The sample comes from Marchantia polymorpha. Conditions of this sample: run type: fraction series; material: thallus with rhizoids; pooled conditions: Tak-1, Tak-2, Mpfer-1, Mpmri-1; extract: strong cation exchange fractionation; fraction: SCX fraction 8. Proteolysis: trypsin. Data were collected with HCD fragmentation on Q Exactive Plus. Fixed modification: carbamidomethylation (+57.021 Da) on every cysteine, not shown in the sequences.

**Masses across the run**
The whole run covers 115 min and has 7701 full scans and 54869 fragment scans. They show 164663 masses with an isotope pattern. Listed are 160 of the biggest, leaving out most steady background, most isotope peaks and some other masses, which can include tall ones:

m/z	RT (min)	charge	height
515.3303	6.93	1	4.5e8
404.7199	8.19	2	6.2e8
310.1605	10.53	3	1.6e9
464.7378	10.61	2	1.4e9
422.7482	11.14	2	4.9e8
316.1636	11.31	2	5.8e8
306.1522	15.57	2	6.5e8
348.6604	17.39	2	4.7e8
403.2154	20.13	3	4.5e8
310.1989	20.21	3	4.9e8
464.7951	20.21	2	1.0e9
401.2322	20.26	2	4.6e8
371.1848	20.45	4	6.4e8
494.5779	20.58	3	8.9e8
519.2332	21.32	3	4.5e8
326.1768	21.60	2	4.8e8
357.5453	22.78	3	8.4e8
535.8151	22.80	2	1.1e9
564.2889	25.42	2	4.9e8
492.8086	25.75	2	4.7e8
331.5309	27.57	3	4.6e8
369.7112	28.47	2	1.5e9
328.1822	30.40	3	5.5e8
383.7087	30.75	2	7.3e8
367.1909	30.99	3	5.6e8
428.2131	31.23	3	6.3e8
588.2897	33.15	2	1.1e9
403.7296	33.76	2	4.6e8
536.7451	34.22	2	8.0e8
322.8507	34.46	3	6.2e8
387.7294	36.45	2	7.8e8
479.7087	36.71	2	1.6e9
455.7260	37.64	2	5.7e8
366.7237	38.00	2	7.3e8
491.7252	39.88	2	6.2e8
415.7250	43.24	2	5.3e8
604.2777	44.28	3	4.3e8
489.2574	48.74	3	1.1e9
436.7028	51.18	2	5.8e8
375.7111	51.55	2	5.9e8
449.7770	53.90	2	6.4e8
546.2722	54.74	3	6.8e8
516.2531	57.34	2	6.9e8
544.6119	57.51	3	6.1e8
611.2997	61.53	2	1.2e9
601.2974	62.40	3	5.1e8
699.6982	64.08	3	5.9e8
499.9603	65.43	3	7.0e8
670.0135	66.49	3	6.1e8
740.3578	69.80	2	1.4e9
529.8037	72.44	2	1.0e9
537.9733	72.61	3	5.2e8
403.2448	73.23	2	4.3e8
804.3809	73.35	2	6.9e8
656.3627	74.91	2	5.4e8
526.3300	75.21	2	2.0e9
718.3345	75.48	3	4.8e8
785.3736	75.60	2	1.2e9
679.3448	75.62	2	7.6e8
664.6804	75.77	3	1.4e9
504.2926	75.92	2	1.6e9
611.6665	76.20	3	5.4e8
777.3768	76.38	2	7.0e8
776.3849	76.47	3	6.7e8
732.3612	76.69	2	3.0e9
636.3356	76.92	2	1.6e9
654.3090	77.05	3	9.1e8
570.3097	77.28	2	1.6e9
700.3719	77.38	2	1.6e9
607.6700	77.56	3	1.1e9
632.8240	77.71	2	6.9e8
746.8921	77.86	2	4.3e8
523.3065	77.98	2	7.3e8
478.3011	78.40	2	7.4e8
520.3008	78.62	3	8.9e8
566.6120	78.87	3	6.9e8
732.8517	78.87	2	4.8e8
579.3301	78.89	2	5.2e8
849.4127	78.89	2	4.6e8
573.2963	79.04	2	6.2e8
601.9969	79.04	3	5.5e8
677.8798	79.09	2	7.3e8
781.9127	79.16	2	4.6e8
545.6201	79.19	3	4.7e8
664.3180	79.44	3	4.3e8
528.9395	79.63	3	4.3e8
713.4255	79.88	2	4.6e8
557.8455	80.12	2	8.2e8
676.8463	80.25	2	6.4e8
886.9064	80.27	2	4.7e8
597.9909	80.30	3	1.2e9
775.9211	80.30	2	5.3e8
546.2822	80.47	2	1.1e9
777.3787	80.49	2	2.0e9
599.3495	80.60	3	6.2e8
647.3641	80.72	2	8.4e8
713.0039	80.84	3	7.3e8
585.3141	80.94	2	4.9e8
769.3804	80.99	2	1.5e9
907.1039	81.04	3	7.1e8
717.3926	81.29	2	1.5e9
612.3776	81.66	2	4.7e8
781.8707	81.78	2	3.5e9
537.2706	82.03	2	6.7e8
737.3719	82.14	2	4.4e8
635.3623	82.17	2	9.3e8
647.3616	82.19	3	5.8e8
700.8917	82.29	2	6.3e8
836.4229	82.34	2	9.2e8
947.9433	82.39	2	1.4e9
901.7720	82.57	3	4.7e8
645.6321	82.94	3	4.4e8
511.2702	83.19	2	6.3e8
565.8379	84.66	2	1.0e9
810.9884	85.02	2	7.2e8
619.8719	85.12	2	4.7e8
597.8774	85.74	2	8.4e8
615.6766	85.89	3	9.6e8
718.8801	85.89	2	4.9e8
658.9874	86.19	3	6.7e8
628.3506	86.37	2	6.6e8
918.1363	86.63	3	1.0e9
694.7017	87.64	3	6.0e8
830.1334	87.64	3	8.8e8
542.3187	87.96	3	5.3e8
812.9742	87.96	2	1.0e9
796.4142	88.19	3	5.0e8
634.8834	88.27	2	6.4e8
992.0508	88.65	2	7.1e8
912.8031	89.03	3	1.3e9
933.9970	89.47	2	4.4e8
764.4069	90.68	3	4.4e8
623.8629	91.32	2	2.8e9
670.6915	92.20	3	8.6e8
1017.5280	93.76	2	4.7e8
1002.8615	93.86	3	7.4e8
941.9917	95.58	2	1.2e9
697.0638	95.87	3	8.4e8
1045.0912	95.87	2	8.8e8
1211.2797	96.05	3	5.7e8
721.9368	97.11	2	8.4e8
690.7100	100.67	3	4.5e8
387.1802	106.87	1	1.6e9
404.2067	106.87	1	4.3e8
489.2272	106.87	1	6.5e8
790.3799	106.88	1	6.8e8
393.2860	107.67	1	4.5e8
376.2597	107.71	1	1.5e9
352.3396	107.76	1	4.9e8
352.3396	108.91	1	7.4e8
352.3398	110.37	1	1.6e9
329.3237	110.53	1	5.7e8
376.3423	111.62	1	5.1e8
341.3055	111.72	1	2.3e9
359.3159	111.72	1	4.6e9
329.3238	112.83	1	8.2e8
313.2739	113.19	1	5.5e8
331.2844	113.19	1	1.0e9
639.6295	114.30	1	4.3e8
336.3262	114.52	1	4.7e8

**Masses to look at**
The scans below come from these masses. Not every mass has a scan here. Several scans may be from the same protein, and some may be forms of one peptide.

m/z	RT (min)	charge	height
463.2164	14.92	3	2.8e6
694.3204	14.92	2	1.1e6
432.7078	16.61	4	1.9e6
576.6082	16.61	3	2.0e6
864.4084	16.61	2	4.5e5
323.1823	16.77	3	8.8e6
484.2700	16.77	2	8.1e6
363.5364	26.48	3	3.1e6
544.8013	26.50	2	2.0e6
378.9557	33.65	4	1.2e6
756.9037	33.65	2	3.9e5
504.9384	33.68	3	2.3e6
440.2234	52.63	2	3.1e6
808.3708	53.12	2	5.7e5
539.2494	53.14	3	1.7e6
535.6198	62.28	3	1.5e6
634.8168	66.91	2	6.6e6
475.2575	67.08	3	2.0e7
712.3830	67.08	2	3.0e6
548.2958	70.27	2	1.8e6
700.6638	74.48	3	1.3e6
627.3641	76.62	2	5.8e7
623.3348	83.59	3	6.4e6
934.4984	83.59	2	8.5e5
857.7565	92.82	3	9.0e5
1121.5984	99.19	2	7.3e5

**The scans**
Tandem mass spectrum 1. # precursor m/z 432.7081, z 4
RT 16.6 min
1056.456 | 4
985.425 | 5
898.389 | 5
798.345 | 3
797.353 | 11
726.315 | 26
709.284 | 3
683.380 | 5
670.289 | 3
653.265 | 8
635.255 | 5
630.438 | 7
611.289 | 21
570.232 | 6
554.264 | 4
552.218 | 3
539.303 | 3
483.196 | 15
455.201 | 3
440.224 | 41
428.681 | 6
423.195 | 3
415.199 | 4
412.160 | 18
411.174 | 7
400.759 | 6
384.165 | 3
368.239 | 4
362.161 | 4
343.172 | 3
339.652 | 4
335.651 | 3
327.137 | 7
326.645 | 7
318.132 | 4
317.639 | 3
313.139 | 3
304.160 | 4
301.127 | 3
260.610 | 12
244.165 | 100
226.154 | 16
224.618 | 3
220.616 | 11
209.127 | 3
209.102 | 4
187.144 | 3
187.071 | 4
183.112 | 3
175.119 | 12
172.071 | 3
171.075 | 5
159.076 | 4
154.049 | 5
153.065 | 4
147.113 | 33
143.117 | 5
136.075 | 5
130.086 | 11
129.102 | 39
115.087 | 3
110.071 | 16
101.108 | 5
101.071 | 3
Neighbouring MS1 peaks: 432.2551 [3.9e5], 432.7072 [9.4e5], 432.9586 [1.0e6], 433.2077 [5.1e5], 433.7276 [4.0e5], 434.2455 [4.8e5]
What it could be:
1) QYHASTADGNPARDPK - tentative, 60%
2) none of these - tentative, 40%
Labelled peaks: {"y(1)": 147.113, "y(2)": 244.165, "y(6)": 683.380, "y(1)-H2O": 129.102, "y(1)-NH3": 130.086, "y(2)-H2O": 226.154, "b(3)-H2O": 411.174, "b(3)-NH3": 412.160, "b(4)-NH3": 483.196, "b(5)-NH3": 570.232, "b(6)-H2O": 670.289, "b(6)-H2O++": 335.651, "b(8)-H2O++": 428.681, "a(1)": 101.071, "internal-ARD": 343.172, "internal-PARD": 440.224, "Imm-K": 101.108, "Imm-H": 110.071, "Imm-Y": 136.075}

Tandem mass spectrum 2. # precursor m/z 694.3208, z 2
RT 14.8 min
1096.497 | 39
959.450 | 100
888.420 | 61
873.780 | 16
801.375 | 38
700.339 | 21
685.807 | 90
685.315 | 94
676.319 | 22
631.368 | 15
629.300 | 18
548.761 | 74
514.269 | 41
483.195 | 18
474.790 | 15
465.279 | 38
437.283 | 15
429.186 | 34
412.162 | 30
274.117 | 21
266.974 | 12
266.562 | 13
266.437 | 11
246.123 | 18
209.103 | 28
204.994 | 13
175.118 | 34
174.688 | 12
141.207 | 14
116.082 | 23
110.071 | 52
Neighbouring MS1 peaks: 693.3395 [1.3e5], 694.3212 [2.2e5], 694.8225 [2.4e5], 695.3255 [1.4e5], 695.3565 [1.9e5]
What it could be:
1) QYHASTADGNPAR - confident, 99%
Labelled peaks: {"y(1)": 175.118, "y(5)": 514.269, "y(6)": 629.300, "y(7)": 700.339, "y(8)": 801.375, "y(9)": 888.420, "y(10)": 959.450, "y(11)": 1096.497, "y(11)++": 548.761, "b(3)": 429.186, "b(2)-H2O": 274.117, "b(3)-NH3": 412.162, "b(4)-NH3": 483.195, "p-H2O++": 685.315, "p-NH3++": 685.807, "internal-HA": 209.103, "Imm-H": 110.071}

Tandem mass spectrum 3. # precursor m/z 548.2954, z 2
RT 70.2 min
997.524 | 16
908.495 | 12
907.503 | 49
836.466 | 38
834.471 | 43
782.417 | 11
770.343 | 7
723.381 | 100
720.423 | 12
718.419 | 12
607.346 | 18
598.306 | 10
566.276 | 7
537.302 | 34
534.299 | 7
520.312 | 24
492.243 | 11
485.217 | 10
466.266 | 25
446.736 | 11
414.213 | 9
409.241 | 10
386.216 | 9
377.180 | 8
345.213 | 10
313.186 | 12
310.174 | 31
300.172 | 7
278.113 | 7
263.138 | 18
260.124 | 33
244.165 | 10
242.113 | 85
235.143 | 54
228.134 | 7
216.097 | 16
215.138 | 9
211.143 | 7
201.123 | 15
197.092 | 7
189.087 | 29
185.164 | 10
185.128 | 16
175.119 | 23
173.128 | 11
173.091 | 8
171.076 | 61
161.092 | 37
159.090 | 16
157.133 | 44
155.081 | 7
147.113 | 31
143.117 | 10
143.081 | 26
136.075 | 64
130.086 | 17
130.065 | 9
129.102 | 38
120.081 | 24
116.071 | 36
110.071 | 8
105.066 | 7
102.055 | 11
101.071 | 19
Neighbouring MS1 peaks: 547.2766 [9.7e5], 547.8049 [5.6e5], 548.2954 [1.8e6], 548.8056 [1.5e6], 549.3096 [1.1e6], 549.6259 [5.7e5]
What it could be:
1) STAIWAGVYK - confident, 99%
Labelled peaks: {"y(1)": 147.113, "y(2)": 310.174, "y(3)": 409.241, "y(4)": 466.266, "y(5)": 537.302, "y(6)": 723.381, "y(7)": 836.466, "y(8)": 907.503, "b(2)": 189.087, "b(3)": 260.124, "y(1)-H2O": 129.102, "y(1)-NH3": 130.086, "b(2)-H2O": 171.076, "b(3)-H2O": 242.113, "a(2)": 161.092, "internal-TA-H2O": 155.081, "internal-AI-CO": 157.133, "internal-TA": 173.091, "internal-AI": 185.128, "internal-AGV": 228.134, "internal-IW": 300.172, "internal-WAGV": 414.213, "Imm-Y": 136.075, "Imm-W": 159.090}
Probable co-eluting peptide: VYNISPYLK (2+, m/z 548.81): b(2) 263.138, b(3) 377.180, y(4) 520.312, y(5) 607.346, y(6) 720.423, y(7) 834.471

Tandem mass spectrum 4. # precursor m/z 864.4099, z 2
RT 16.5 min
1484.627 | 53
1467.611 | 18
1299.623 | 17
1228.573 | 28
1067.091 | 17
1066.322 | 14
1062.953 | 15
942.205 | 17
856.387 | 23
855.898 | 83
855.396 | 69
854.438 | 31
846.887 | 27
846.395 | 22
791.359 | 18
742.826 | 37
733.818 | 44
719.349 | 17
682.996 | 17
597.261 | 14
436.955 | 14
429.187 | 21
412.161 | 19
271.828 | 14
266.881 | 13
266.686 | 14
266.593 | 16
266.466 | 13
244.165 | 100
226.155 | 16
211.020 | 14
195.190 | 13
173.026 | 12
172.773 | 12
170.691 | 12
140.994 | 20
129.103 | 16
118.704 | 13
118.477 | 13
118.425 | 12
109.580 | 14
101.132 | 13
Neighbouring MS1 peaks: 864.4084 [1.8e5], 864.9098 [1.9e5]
Against scan 2, the neutral mass is about 340.18 Da heavier. The peaks in common include scan 2's b(3). Moved by the same mass: scan 2's y(5) to 854.438 (y(8) here), y(9) to 1228.573 (y(12) here), y(10) to 1299.623 (y(13) here).
What it could be:
1) QYHASTADGNPARDPK - fairly confident, 90%
Labelled peaks: {"y(2)": 244.165, "y(8)": 854.438, "y(12)": 1228.573, "y(13)": 1299.623, "b(3)": 429.187, "b(14)": 1484.627, "b(14)++": 742.826, "b(15)++": 791.359, "y(1)-H2O": 129.103, "y(2)-H2O": 226.155, "b(3)-NH3": 412.161, "b(14)-NH3": 1467.611, "b(14)-H2O++": 733.818, "p-H2O++": 855.396, "p-NH3++": 855.898}

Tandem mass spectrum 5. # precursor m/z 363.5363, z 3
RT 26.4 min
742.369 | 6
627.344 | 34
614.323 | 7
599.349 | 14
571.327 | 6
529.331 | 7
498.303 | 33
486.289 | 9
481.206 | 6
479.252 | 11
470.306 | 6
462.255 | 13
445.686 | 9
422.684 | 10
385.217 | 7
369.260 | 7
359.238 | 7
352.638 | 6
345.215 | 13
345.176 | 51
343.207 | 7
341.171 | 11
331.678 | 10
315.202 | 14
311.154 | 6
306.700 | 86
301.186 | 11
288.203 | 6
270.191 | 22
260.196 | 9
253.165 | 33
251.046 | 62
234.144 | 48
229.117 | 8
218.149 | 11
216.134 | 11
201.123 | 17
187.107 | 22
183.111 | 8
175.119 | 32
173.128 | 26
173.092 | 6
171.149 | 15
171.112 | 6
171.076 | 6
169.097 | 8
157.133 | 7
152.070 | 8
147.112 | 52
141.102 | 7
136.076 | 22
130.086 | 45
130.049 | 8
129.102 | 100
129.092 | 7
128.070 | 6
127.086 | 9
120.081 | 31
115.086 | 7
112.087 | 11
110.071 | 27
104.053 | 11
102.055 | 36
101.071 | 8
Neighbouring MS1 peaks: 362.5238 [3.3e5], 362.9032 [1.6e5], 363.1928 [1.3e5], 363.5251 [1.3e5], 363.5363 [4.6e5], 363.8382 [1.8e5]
What it could be:
1) IRVEEVESK - confident, 99%
Labelled peaks: {"y(1)": 147.112, "y(2)": 234.144, "y(4)": 462.255, "b(2)": 270.191, "b(3)": 369.260, "b(4)": 498.303, "b(5)": 627.344, "y(1)-H2O": 129.102, "y(1)-NH3": 130.086, "y(2)-H2O": 216.134, "y(3)-H2O": 345.176, "y(3)-H2O++": 173.092, "y(8)-H2O++": 479.252, "b(2)-NH3": 253.165, "b(2)-NH3++": 127.086, "a(4)": 470.306, "a(5)": 599.349, "internal-RVE": 385.217, "Imm-E": 102.055, "Imm-R-NH3": 112.087}

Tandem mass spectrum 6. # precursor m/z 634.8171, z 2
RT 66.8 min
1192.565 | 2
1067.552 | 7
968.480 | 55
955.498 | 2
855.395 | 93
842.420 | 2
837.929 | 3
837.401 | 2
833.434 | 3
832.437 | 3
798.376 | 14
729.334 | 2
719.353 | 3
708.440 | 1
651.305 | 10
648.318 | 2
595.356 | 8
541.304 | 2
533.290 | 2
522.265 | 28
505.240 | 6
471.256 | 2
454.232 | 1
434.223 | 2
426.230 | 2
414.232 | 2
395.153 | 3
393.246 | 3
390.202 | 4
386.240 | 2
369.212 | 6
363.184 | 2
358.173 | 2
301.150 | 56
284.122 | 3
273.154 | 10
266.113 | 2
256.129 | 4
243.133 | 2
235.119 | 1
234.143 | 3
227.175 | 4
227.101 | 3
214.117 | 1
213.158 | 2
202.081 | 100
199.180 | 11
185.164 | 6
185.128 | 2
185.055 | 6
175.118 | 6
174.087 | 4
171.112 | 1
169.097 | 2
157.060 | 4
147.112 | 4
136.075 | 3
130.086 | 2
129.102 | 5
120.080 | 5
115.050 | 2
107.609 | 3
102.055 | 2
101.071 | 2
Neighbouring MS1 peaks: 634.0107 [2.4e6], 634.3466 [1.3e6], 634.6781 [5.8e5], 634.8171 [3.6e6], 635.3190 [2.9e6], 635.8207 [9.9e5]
What it could be:
1) SNVIGFEPSYR - confident, 99%
Labelled peaks: {"y(1)": 175.118, "y(4)": 522.265, "y(5)": 651.305, "y(6)": 798.376, "y(7)": 855.395, "y(8)": 968.480, "y(9)": 1067.552, "b(2)": 202.081, "b(3)": 301.150, "b(4)": 414.232, "b(5)": 471.256, "y(4)-NH3": 505.240, "b(2)-NH3": 185.055, "b(3)-NH3": 284.122, "b(5)-NH3": 454.232, "a(2)": 174.087, "a(3)": 273.154, "a(4)": 386.240, "internal-IG": 171.112, "internal-VI-CO": 185.164, "internal-VI": 213.158, "internal-NV": 214.117, "internal-EP": 227.101, "Imm-E": 102.055, "Imm-F": 120.080, "Imm-Y": 136.075}
Probable co-eluting peptide: LINQNKDQILADVAESK (3+, m/z 633.68): y(1) 147.112, b(2) 227.175, y(2) 234.143, y(3) 363.184, y(4) 434.223, y(5) 533.290, y(6) 648.318, y(7) 719.353, y(8) 832.437

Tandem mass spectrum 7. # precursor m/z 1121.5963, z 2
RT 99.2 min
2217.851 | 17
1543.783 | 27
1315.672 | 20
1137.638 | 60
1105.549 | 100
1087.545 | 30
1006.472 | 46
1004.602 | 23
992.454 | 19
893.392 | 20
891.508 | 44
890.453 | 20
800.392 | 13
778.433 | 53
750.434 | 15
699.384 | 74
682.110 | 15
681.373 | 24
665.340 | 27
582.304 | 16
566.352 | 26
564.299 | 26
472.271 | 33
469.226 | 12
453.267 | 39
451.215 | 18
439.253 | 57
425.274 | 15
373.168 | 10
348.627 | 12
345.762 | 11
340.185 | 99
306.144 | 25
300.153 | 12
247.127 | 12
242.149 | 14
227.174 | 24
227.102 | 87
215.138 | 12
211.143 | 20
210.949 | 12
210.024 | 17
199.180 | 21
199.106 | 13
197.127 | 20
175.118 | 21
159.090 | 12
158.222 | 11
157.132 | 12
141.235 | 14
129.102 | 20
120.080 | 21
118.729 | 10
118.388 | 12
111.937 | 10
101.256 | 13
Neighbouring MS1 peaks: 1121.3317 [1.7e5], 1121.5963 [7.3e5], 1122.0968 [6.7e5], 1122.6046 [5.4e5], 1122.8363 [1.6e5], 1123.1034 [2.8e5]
What it could be: unidentified

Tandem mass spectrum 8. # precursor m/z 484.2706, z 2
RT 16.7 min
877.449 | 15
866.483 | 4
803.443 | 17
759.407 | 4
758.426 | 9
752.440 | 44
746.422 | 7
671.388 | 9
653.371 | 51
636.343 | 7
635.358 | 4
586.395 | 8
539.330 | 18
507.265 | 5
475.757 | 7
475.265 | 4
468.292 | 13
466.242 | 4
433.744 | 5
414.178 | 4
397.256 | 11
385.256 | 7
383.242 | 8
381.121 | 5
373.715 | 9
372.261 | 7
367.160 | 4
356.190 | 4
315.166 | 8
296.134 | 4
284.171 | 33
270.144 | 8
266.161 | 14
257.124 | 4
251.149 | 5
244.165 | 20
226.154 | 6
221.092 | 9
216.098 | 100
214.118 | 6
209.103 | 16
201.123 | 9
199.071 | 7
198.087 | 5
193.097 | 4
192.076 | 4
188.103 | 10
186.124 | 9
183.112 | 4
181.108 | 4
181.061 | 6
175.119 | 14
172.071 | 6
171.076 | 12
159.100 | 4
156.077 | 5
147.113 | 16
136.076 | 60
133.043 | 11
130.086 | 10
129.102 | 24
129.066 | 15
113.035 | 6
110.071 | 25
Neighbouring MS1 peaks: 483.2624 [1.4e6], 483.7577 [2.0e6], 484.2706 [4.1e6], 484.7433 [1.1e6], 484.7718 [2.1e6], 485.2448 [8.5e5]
What it could be:
1) TNVNAALHK - confident, 99%
Labelled peaks: {"y(1)": 147.113, "y(2)": 284.171, "y(3)": 397.256, "y(4)": 468.292, "y(5)": 539.330, "y(6)": 653.371, "y(7)": 752.440, "y(8)": 866.483, "y(8)++": 433.744, "b(2)": 216.098, "b(3)": 315.166, "y(1)-H2O": 129.102, "y(1)-NH3": 130.086, "y(2)-H2O": 266.161, "y(6)-NH3": 636.343, "b(2)-H2O": 198.087, "b(2)-NH3": 199.071, "a(2)": 188.103, "p-H2O++": 475.265, "p-NH3++": 475.757, "internal-NV-CO": 186.124, "internal-NV": 214.118, "internal-LH": 251.149, "internal-NAA": 257.124, "internal-VNAA": 356.190, "Imm-H": 110.071}

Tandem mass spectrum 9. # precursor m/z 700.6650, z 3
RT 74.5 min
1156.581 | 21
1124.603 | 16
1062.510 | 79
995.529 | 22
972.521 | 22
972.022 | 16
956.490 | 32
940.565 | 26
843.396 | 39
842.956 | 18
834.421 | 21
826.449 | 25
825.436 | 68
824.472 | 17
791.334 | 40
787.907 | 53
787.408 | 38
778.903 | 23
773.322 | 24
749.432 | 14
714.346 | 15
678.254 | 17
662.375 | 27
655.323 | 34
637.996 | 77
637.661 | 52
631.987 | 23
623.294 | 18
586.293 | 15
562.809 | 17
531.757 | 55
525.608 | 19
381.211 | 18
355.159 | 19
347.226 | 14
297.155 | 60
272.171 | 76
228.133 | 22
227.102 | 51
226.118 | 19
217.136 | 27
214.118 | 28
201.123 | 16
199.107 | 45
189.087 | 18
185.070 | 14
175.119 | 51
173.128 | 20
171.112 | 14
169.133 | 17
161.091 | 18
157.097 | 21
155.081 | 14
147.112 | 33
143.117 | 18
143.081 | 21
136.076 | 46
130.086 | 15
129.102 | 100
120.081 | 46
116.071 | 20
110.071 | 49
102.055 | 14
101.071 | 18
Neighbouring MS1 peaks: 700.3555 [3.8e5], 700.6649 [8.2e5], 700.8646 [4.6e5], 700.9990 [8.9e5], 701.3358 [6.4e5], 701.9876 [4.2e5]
What it could be:
1) YM[+15.9949]HETIPGCGIYSEVSLK - fairly confident, 90%
Labelled peaks: {"y(1)": 147.112, "y(3)": 347.226, "y(6)": 662.375, "y(7)": 825.436, "y(9)": 995.529, "y(12)++": 655.323, "b(5)": 678.254, "b(6)": 791.334, "y(1)-H2O": 129.102, "y(1)-NH3": 130.086, "b(6)-H2O": 773.322, "Imm-E": 102.055, "Imm-H": 110.071, "Imm-Y": 136.076}

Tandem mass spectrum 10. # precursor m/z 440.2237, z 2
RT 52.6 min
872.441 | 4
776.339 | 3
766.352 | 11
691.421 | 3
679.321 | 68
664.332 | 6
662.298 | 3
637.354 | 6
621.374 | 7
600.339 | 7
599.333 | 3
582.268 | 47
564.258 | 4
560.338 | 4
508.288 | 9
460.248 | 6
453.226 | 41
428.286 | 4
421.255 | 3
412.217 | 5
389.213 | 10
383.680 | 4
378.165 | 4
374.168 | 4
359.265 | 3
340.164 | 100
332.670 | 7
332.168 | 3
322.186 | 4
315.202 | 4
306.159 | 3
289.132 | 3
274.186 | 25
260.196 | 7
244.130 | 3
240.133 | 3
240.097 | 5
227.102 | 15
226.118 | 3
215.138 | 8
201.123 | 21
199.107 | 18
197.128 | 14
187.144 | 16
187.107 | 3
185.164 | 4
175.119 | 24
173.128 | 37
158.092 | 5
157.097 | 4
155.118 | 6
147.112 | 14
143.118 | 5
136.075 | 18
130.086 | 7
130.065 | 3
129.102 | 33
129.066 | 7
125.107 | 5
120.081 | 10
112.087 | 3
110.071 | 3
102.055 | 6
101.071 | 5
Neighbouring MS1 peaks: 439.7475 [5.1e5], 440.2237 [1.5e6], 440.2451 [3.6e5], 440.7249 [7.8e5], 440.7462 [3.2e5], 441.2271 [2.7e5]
What it could be:
1) LSPEFMR - confident, 99%
Labelled peaks: {"y(1)": 175.119, "y(2)": 306.159, "y(3)": 453.226, "y(4)": 582.268, "y(5)": 679.321, "y(5)++": 340.164, "y(6)": 766.352, "y(6)++": 383.680, "b(2)": 201.123, "y(1)-NH3": 158.092, "y(2)-NH3": 289.132, "y(4)-H2O": 564.258, "y(5)-NH3": 662.298, "a(2)": 173.128, "internal-PE-CO": 199.107, "internal-PE": 227.102, "internal-PEF": 374.168, "Imm-E": 102.055, "Imm-R-NH3": 112.087, "Imm-F": 120.081}

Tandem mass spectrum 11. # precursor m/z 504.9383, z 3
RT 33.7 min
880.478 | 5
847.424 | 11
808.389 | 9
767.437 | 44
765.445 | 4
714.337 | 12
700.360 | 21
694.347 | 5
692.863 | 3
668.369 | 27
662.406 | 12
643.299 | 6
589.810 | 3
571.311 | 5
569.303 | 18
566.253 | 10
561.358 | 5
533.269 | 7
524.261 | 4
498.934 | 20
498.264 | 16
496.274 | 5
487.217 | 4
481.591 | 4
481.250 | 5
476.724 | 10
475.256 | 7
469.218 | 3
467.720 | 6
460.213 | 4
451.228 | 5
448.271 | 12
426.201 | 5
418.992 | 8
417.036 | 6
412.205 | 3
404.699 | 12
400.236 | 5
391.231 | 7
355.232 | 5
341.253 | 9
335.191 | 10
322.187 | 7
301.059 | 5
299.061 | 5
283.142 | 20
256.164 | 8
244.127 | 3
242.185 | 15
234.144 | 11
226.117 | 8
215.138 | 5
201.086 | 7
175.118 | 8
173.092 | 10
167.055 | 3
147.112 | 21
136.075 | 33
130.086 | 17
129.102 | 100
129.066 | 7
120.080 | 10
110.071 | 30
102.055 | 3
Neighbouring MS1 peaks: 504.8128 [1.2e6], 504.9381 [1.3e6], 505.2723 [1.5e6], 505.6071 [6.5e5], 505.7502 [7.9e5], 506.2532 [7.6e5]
What it could be:
1) AGDKDGVAHTLITSK - confident, 99%
Labelled peaks: {"y(1)": 147.112, "y(2)": 234.144, "y(3)": 335.191, "y(4)": 448.271, "y(5)": 561.358, "y(6)": 662.406, "y(7)++": 400.236, "y(11)++": 571.311, "y(13)++": 692.863, "b(2)": 129.066, "b(5)": 487.217, "b(7)": 643.299, "b(8)": 714.337, "b(9)++": 426.201, "b(10)++": 476.724, "b(11)++": 533.269, "b(12)++": 589.810, "y(1)-H2O": 129.102, "y(1)-NH3": 130.086, "y(7)-H2O++": 391.231, "b(10)-H2O++": 467.720, "b(11)-H2O++": 524.261, "p-H2O+++": 498.934, "Imm-H": 110.071}
Probable co-eluting peptide: IKVVAPPER (2+, m/z 504.81): y(1) 175.118, b(2) 242.185, b(3) 341.253, y(4) 498.264, y(5) 569.303, y(6) 668.369, y(7) 767.437

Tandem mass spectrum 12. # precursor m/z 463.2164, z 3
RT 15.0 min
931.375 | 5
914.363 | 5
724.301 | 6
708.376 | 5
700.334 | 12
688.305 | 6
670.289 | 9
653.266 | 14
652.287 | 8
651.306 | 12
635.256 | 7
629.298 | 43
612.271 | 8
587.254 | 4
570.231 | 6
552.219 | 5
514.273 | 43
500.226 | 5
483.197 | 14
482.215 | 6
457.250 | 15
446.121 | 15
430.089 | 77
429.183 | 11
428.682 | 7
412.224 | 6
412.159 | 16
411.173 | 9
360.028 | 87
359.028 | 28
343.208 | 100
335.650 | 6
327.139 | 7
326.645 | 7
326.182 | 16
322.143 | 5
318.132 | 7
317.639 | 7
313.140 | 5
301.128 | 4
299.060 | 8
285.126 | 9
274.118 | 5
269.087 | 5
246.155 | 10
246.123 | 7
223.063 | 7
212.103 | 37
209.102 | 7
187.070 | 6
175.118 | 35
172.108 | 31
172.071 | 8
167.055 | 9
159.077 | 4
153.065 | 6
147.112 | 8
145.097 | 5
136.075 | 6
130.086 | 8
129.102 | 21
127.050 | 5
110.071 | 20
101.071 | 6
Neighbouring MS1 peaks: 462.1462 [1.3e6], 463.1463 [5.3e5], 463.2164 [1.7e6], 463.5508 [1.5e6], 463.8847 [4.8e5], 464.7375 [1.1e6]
Same neutral mass as scan 2, in a different charge state and at about the same time. Shared peaks include scan 2's b(3), y(1), y(5), y(6) and y(7).
What it could be:
1) QYHASTADGNPAR - confident, 99%
Labelled peaks: {"y(1)": 175.118, "y(2)": 246.155, "y(3)": 343.208, "y(3)++": 172.108, "y(4)": 457.250, "y(5)": 514.273, "y(6)": 629.298, "y(7)": 700.334, "b(3)": 429.183, "b(4)": 500.226, "b(5)": 587.254, "b(6)": 688.305, "b(9)": 931.375, "y(3)-NH3": 326.182, "y(6)-NH3": 612.271, "b(2)-H2O": 274.118, "b(3)-H2O": 411.173, "b(3)-NH3": 412.159, "b(4)-H2O": 482.215, "b(4)-NH3": 483.197, "b(5)-NH3": 570.231, "b(5)-H2O++": 285.126, "b(6)-H2O": 670.289, "b(6)-H2O++": 335.650, "b(8)-H2O++": 428.682, "b(9)-NH3": 914.363, "a(1)": 101.071, "internal-AS": 159.077, "internal-GN": 172.071, "internal-AD": 187.070, "internal-HA": 209.102, "internal-NP": 212.103, "internal-YH": 301.128, "Imm-H": 110.071, "Imm-Y": 136.075}

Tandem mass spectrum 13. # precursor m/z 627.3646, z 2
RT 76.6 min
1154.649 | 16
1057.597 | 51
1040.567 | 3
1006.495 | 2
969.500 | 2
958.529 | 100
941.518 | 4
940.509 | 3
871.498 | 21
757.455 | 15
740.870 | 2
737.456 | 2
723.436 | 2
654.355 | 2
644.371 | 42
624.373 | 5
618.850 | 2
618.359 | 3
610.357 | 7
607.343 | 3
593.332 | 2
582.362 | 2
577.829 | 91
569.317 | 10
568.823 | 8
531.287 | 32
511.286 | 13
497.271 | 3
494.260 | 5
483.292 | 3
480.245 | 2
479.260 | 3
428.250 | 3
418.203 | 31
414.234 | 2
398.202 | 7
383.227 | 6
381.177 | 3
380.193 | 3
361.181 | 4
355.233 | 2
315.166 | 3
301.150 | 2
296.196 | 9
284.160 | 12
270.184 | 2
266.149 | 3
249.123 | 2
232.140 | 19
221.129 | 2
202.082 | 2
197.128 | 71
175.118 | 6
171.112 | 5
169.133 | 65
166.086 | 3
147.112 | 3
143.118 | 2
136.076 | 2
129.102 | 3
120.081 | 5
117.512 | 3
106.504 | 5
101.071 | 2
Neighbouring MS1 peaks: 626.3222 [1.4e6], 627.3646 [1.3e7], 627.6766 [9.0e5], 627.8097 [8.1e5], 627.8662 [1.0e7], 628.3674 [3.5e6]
What it could be:
1) VPVSNLLLGEGR - confident, 99%
Labelled peaks: {"y(1)": 175.118, "y(2)": 232.140, "y(3)": 361.181, "y(4)": 418.203, "y(5)": 531.287, "y(6)": 644.371, "y(7)": 757.455, "y(8)": 871.498, "y(9)": 958.529, "y(10)": 1057.597, "y(11)": 1154.649, "y(11)++": 577.829, "b(2)": 197.128, "b(3)": 296.196, "b(4)": 383.227, "b(5)": 497.271, "b(6)": 610.357, "b(7)": 723.436, "y(10)-NH3": 1040.567, "y(11)-H2O++": 568.823, "y(11)-NH3++": 569.317, "b(5)-H2O": 479.260, "b(5)-NH3": 480.245, "b(6)-NH3": 593.332, "a(2)": 169.133, "a(4)": 355.233, "a(6)": 582.362, "p-H2O++": 618.359, "p-NH3++": 618.850, "internal-LG-CO": 143.118, "internal-LG": 171.112, "internal-SN": 202.082, "internal-PVS-H2O": 266.149, "internal-PVS": 284.160, "internal-VSN": 301.150, "internal-SNL": 315.166, "internal-PVSN": 398.202, "internal-VSNL": 414.234, "internal-SNLL": 428.250, "internal-PVSNL": 511.286, "internal-PVSNLL": 624.373}

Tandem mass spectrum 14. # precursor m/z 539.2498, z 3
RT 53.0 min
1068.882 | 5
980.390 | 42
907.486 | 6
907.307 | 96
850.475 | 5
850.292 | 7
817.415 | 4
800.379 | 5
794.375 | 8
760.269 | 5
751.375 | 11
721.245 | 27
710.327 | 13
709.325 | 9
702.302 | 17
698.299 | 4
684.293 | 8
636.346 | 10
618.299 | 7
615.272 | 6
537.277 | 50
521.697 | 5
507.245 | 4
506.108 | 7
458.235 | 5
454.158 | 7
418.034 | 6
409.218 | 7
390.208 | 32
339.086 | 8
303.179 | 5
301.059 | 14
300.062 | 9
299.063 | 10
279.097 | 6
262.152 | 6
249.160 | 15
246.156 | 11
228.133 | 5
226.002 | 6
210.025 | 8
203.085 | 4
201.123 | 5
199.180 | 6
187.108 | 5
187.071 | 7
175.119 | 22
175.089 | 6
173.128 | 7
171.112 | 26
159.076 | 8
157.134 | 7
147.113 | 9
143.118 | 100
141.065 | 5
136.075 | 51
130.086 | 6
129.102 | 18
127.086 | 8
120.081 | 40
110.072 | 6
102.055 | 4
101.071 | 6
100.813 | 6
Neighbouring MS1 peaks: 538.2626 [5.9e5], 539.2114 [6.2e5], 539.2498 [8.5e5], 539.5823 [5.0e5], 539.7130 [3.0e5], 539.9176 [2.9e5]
What it could be:
1) AREEESYDVFSAGR - confident, 99%
Labelled peaks: {"y(1)": 175.119, "y(3)": 303.179, "y(4)": 390.208, "y(5)": 537.277, "y(6)": 636.346, "y(7)": 751.375, "b(5)": 615.272, "b(6)": 702.302, "b(8)": 980.390, "b(6)-H2O": 684.293, "Imm-E": 102.055, "Imm-F": 120.081, "Imm-Y": 136.075}

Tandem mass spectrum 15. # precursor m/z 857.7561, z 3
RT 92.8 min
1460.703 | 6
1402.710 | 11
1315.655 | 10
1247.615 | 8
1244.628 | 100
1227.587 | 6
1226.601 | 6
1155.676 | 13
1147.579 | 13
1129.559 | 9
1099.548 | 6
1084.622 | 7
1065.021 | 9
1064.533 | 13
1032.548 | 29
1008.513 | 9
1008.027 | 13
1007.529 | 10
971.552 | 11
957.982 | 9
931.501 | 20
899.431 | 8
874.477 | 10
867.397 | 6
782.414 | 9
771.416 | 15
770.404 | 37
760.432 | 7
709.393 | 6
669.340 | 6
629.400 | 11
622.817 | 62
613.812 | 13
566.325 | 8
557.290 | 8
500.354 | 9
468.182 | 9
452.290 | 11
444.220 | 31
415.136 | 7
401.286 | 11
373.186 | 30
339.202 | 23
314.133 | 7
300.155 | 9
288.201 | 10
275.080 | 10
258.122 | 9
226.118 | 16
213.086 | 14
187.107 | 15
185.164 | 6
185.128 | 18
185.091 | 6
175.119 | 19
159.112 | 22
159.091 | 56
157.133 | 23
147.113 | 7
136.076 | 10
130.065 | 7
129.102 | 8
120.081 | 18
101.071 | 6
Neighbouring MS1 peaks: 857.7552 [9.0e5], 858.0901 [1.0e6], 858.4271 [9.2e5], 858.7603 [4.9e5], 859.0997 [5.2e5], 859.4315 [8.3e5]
What it could be:
1) SVWAPQLLNCSAPDTGNMEVLLR - fairly confident, 90%
Labelled peaks: {"y(1)": 175.119, "y(2)": 288.201, "y(3)": 401.286, "y(4)": 500.354, "y(5)": 629.400, "y(6)": 760.432, "y(7)": 874.477, "y(8)": 931.501, "y(9)": 1032.548, "y(10)": 1147.579, "y(11)": 1244.628, "y(11)++": 622.817, "y(12)": 1315.655, "y(13)": 1402.710, "y(19)++": 1064.533, "b(2)": 187.107, "b(3)": 373.186, "b(4)": 444.220, "b(6)": 669.340, "b(7)": 782.414, "y(10)-H2O": 1129.559, "y(11)-H2O": 1226.601, "y(11)-NH3": 1227.587, "y(11)-H2O++": 613.812, "a(2)": 159.112, "internal-PD-CO": 185.091, "internal-PD": 213.086, "internal-PQ": 226.118, "internal-WA": 258.122, "internal-NC": 275.080, "internal-PDT": 314.133, "internal-PQL": 339.202, "internal-PQLLN": 566.325, "Imm-Q": 101.071, "Imm-W": 159.091}

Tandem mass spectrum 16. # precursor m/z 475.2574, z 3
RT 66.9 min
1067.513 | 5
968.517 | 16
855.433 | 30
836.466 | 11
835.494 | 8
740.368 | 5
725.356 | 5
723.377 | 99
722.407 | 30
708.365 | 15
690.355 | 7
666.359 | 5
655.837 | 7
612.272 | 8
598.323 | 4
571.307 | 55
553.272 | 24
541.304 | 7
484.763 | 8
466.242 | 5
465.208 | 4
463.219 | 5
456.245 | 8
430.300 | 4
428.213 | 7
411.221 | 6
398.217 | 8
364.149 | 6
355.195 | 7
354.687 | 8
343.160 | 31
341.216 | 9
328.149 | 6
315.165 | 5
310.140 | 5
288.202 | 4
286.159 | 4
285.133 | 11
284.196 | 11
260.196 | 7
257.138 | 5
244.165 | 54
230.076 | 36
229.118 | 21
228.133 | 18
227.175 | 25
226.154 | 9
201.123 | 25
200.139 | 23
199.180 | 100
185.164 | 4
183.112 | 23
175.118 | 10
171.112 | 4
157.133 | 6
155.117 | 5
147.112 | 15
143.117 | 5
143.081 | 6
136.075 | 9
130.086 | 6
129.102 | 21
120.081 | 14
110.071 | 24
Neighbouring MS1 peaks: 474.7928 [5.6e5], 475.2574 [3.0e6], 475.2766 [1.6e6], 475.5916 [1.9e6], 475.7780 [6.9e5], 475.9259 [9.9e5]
What it could be:
1) LDNLIFHPTEPK - confident, 99%
Labelled peaks: {"y(1)": 147.112, "y(2)": 244.165, "y(5)": 571.307, "y(5)++": 286.159, "y(6)": 708.365, "y(6)++": 354.687, "y(7)": 855.433, "y(8)": 968.517, "y(8)++": 484.763, "y(9)++": 541.304, "y(10)++": 598.323, "y(11)++": 655.837, "b(2)": 229.118, "b(3)": 343.160, "b(4)": 456.245, "y(1)-H2O": 129.102, "y(1)-NH3": 130.086, "y(2)-H2O": 226.154, "y(3)-H2O": 355.195, "y(6)-H2O": 690.355, "a(2)": 201.123, "a(3)": 315.165, "internal-PTE-H2O": 310.140, "internal-PTE": 328.149, "internal-NLI": 341.216, "internal-IFH": 398.217, "internal-HPTE": 465.208, "Imm-H": 110.071, "Imm-F": 120.081}

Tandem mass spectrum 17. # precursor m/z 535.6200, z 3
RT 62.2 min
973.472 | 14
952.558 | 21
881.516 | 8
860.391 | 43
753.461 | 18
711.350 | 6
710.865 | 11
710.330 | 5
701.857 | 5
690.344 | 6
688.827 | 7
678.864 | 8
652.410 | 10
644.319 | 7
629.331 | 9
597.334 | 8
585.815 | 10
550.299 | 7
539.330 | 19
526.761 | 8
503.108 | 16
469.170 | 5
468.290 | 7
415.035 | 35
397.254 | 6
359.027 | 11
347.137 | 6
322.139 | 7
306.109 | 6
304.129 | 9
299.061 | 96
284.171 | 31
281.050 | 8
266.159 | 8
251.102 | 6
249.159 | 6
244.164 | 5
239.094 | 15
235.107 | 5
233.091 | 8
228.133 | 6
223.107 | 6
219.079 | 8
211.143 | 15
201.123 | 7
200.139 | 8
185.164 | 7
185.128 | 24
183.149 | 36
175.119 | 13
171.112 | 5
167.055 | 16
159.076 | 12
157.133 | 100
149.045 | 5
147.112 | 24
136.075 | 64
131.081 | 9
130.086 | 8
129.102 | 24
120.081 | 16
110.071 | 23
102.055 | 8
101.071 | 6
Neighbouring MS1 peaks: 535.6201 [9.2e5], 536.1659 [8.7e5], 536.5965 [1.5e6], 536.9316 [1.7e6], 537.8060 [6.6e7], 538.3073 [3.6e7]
What it could be:
1) AIYSAM[+15.9949]AQTLAAIHK - confident, 99%
Labelled peaks: {"y(1)": 147.112, "y(2)": 284.171, "y(3)": 397.254, "y(4)": 468.290, "y(5)": 539.330, "y(6)": 652.410, "y(7)": 753.461, "y(8)": 881.516, "y(9)": 952.558, "y(10)++": 550.299, "y(11)++": 585.815, "y(12)++": 629.331, "y(13)++": 710.865, "b(2)": 185.128, "y(1)-H2O": 129.102, "y(1)-NH3": 130.086, "y(2)-H2O": 266.159, "y(12)-CH4SO++": 597.334, "y(13)-CH4SO++": 678.864, "y(13)-H2O++": 701.857, "a(2)": 157.133, "internal-SA-CO": 131.081, "internal-SA": 159.076, "internal-AM[+15.9949]": 219.079, "internal-YS-CO": 223.107, "internal-YS-H2O": 233.091, "internal-YS": 251.102, "internal-YSA-H2O": 304.129, "internal-SAM[+15.9949]": 306.109, "internal-YSA": 322.139, "internal-M[+15.9949]AQ": 347.137, "Imm-Q": 101.071, "Imm-H": 110.071, "Imm-Y": 136.075}

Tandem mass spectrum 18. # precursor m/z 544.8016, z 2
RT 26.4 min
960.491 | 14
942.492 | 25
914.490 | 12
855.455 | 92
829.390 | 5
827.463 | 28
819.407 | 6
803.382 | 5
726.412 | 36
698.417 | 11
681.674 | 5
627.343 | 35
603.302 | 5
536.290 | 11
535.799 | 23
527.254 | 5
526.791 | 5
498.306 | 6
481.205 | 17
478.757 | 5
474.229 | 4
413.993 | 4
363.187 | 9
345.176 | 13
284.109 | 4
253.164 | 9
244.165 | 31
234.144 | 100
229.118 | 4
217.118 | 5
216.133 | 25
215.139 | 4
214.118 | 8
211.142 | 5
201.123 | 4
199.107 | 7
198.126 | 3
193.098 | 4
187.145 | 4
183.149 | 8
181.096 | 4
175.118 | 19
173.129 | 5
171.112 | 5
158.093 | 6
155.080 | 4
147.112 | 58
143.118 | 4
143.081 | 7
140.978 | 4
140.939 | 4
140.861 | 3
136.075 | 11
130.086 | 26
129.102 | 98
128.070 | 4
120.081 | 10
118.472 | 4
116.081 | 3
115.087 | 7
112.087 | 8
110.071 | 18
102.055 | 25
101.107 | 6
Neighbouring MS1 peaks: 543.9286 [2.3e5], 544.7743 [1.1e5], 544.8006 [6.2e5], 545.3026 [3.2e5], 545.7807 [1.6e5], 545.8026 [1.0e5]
The same neutral mass as scan 5, at another charge and at about the same time. Recurring here: scan 5's b(4), b(5), y(1) and y(2).
What it could be:
1) IRVEEVESK - confident, 99%
Labelled peaks: {"y(1)": 147.112, "y(2)": 234.144, "y(3)": 363.187, "y(7)": 819.407, "b(4)": 498.306, "b(5)": 627.343, "b(6)": 726.412, "b(7)": 855.455, "b(8)": 942.492, "y(1)-H2O": 129.102, "y(1)-NH3": 130.086, "y(2)-H2O": 216.133, "y(2)-NH3": 217.118, "y(3)-H2O": 345.176, "b(2)-NH3": 253.164, "a(6)": 698.417, "a(7)": 827.463, "a(8)": 914.490, "p-H2O++": 535.799, "p-NH3++": 536.290, "internal-VE-CO": 201.123, "internal-VE": 229.118, "Imm-K": 101.107, "Imm-E": 102.055, "Imm-R-NH3": 112.087}

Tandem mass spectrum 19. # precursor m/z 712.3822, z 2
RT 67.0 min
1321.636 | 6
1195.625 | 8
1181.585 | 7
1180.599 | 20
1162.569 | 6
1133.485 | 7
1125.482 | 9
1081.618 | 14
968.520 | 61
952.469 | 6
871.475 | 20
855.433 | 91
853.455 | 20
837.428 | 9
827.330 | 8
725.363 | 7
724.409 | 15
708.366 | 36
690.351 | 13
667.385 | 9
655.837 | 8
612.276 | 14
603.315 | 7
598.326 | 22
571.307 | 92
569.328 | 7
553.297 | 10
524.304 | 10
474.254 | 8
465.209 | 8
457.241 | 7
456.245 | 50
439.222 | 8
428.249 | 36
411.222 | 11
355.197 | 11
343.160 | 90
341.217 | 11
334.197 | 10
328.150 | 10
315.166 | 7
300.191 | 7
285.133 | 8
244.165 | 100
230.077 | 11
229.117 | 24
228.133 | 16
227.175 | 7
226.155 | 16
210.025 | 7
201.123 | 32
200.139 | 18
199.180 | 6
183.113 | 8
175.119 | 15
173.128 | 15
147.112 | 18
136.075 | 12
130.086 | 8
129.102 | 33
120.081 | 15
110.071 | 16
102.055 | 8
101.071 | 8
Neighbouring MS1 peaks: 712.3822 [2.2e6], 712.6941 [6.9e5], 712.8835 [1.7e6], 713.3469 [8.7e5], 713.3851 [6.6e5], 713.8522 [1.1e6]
Same neutral mass as scan 16, at another charge and at about the same time. Recurring here: that scan's y(1), y(2), y(5), y(6), y(7), y(8), y(10)++ and y(11)++.
What it could be:
1) LDNLIFHPTEPK - confident, 99%
Labelled peaks: {"y(1)": 147.112, "y(2)": 244.165, "y(4)": 474.254, "y(5)": 571.307, "y(6)": 708.366, "y(7)": 855.433, "y(8)": 968.520, "y(10)++": 598.326, "y(11)++": 655.837, "b(2)": 229.117, "b(3)": 343.160, "b(4)": 456.245, "b(5)": 569.328, "b(7)": 853.455, "b(10)": 1180.599, "y(1)-H2O": 129.102, "y(1)-NH3": 130.086, "y(2)-H2O": 226.155, "y(3)-H2O": 355.197, "y(5)-H2O": 553.297, "y(6)-H2O": 690.351, "y(7)-H2O": 837.428, "b(4)-NH3": 439.222, "a(2)": 201.123, "a(3)": 315.166, "a(4)": 428.249, "internal-LI-CO": 199.180, "internal-NL-CO": 200.139, "internal-LI": 227.175, "internal-NL": 228.133, "internal-DN": 230.077, "internal-FH": 285.133, "internal-PTE": 328.150, "internal-NLI": 341.217, "internal-HPTE": 465.209, "Imm-E": 102.055, "Imm-H": 110.071, "Imm-F": 120.081}

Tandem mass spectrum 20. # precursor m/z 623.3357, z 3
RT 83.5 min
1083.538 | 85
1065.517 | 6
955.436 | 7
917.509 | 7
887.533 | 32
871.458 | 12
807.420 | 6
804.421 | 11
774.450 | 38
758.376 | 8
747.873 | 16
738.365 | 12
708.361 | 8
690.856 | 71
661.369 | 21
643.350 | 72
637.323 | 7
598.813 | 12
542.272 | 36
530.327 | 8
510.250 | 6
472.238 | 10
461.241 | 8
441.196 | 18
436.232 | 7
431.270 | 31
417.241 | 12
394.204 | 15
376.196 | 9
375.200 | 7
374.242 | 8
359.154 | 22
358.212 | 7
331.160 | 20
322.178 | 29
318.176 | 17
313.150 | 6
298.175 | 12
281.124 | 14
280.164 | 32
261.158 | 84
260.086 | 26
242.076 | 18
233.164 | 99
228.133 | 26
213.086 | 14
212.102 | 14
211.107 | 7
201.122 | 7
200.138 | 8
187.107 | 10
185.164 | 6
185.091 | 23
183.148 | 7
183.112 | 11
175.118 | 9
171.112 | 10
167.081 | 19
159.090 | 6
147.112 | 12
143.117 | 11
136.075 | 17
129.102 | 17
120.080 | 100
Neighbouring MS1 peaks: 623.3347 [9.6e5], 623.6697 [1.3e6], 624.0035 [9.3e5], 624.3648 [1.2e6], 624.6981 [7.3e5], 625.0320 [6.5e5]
What it could be:
1) LFLNPSLPDLDPDQRK - confident, 99%
Labelled peaks: {"y(1)": 147.112, "y(3)": 431.270, "y(5)": 643.350, "y(5)++": 322.178, "y(6)": 758.376, "y(7)": 871.458, "y(7)++": 436.232, "y(9)": 1083.538, "y(9)++": 542.272, "y(10)++": 598.813, "y(12)++": 690.856, "y(13)++": 747.873, "y(14)++": 804.421, "b(2)": 261.158, "b(3)": 374.242, "y(1)-H2O": 129.102, "a(2)": 233.164, "internal-PS-H2O": 167.081, "internal-SL-H2O": 183.112, "internal-PS": 185.091, "internal-LN-CO": 200.138, "internal-SL": 201.122, "internal-NP": 212.102, "internal-PD": 213.086, "internal-LN": 228.133, "internal-PSL-H2O": 280.164, "internal-PSL": 298.175, "internal-FLN": 375.200, "internal-PDLD": 441.196, "internal-PSLPD": 510.250, "Imm-F": 120.080}
Probable co-eluting peptide: GSDVIIMLVGNK (2+, m/z 623.35): b(3) 260.086, y(3) 318.176, b(4) 359.154, y(4) 417.241, b(5) 472.238, y(5) 530.327, y(6) 661.369, y(7) 774.450, y(8) 887.533

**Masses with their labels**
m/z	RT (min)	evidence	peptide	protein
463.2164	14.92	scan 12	QYHASTADGNPAR	Acyl-CoA dehydrogenase family member 11 (A0A176VXF5)
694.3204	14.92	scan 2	QYHASTADGNPAR	Acyl-CoA dehydrogenase family member 11 (A0A176VXF5)
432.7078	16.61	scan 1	QYHASTADGNPARDPK (uncertain)	Acyl-CoA dehydrogenase family member 11 (A0A176VXF5), if the peptide is right
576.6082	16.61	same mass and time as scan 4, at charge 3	QYHASTADGNPARDPK	Acyl-CoA dehydrogenase family member 11 (A0A176VXF5)
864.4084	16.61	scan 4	QYHASTADGNPARDPK	Acyl-CoA dehydrogenase family member 11 (A0A176VXF5)
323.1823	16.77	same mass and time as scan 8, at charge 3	TNVNAALHK	Acyl-CoA dehydrogenase family member 11 (A0A176VXF5)
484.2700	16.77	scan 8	TNVNAALHK	Acyl-CoA dehydrogenase family member 11 (A0A176VXF5)
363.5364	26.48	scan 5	IRVEEVESK	RNA helicase (A0A176VME4)
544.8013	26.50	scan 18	IRVEEVESK	RNA helicase (A0A176VME4)
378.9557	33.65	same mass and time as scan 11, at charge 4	AGDKDGVAHTLITSK	RNA helicase (A0A176VME4)
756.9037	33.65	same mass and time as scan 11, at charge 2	AGDKDGVAHTLITSK	RNA helicase (A0A176VME4)
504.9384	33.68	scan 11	AGDKDGVAHTLITSK	RNA helicase (A0A176VME4)
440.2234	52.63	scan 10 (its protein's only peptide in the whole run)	LSPEFMR	Coiled-coil domain-containing protein 47 (A0A176WFX9) (rests on one peptide)
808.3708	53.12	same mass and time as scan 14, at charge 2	AREEESYDVFSAGR	RNA helicase (A0A176VME4)
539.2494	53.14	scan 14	AREEESYDVFSAGR	RNA helicase (A0A176VME4)
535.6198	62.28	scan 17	AIYSAM[+15.9949]AQTLAAIHK	Acyl-CoA dehydrogenase family member 11 (A0A176VXF5)
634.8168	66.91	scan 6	SNVIGFEPSYR	Acyl-CoA dehydrogenase family member 11 (A0A176VXF5)
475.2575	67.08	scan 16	LDNLIFHPTEPK	Acyl-CoA dehydrogenase family member 11 (A0A176VXF5)
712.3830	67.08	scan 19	LDNLIFHPTEPK	Acyl-CoA dehydrogenase family member 11 (A0A176VXF5)
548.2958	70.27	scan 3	STAIWAGVYK	Acyl-CoA dehydrogenase family member 11 (A0A176VXF5)
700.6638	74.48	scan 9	YM[+15.9949]HETIPGCGIYSEVSLK	Acyl-CoA dehydrogenase family member 11 (A0A176VXF5)
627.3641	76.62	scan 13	VPVSNLLLGEGR	Acyl-CoA dehydrogenase family member 11 (A0A176VXF5)
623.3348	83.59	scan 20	LFLNPSLPDLDPDQRK	Acyl-CoA dehydrogenase family member 11 (A0A176VXF5)
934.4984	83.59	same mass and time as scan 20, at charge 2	LFLNPSLPDLDPDQRK	Acyl-CoA dehydrogenase family member 11 (A0A176VXF5)
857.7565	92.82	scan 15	SVWAPQLLNCSAPDTGNMEVLLR	Acyl-CoA dehydrogenase family member 11 (A0A176VXF5)
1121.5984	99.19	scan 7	no label	-

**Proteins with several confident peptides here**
- Scans 2, 3, 4, 6, 8, 9, 12, 13, 15, 16, 17, 19 and 20: 11 peptides of Acyl-CoA dehydrogenase family member 11 (AXG93_1543s1150, A0A176VXF5). These scans cover residues 28-45, 130-160, 188-203, 234-245, 329-338, 384-394, 498-520, 595-603 and 645-656 of its 813 residues. Scan 1 may belong here too.
- Scans 5, 11, 14 and 18: 3 peptides of RNA helicase (AXG93_1175s1280, A0A176VME4). These scans cover residues 70-83, 514-522 and 597-611 of its 984 residues.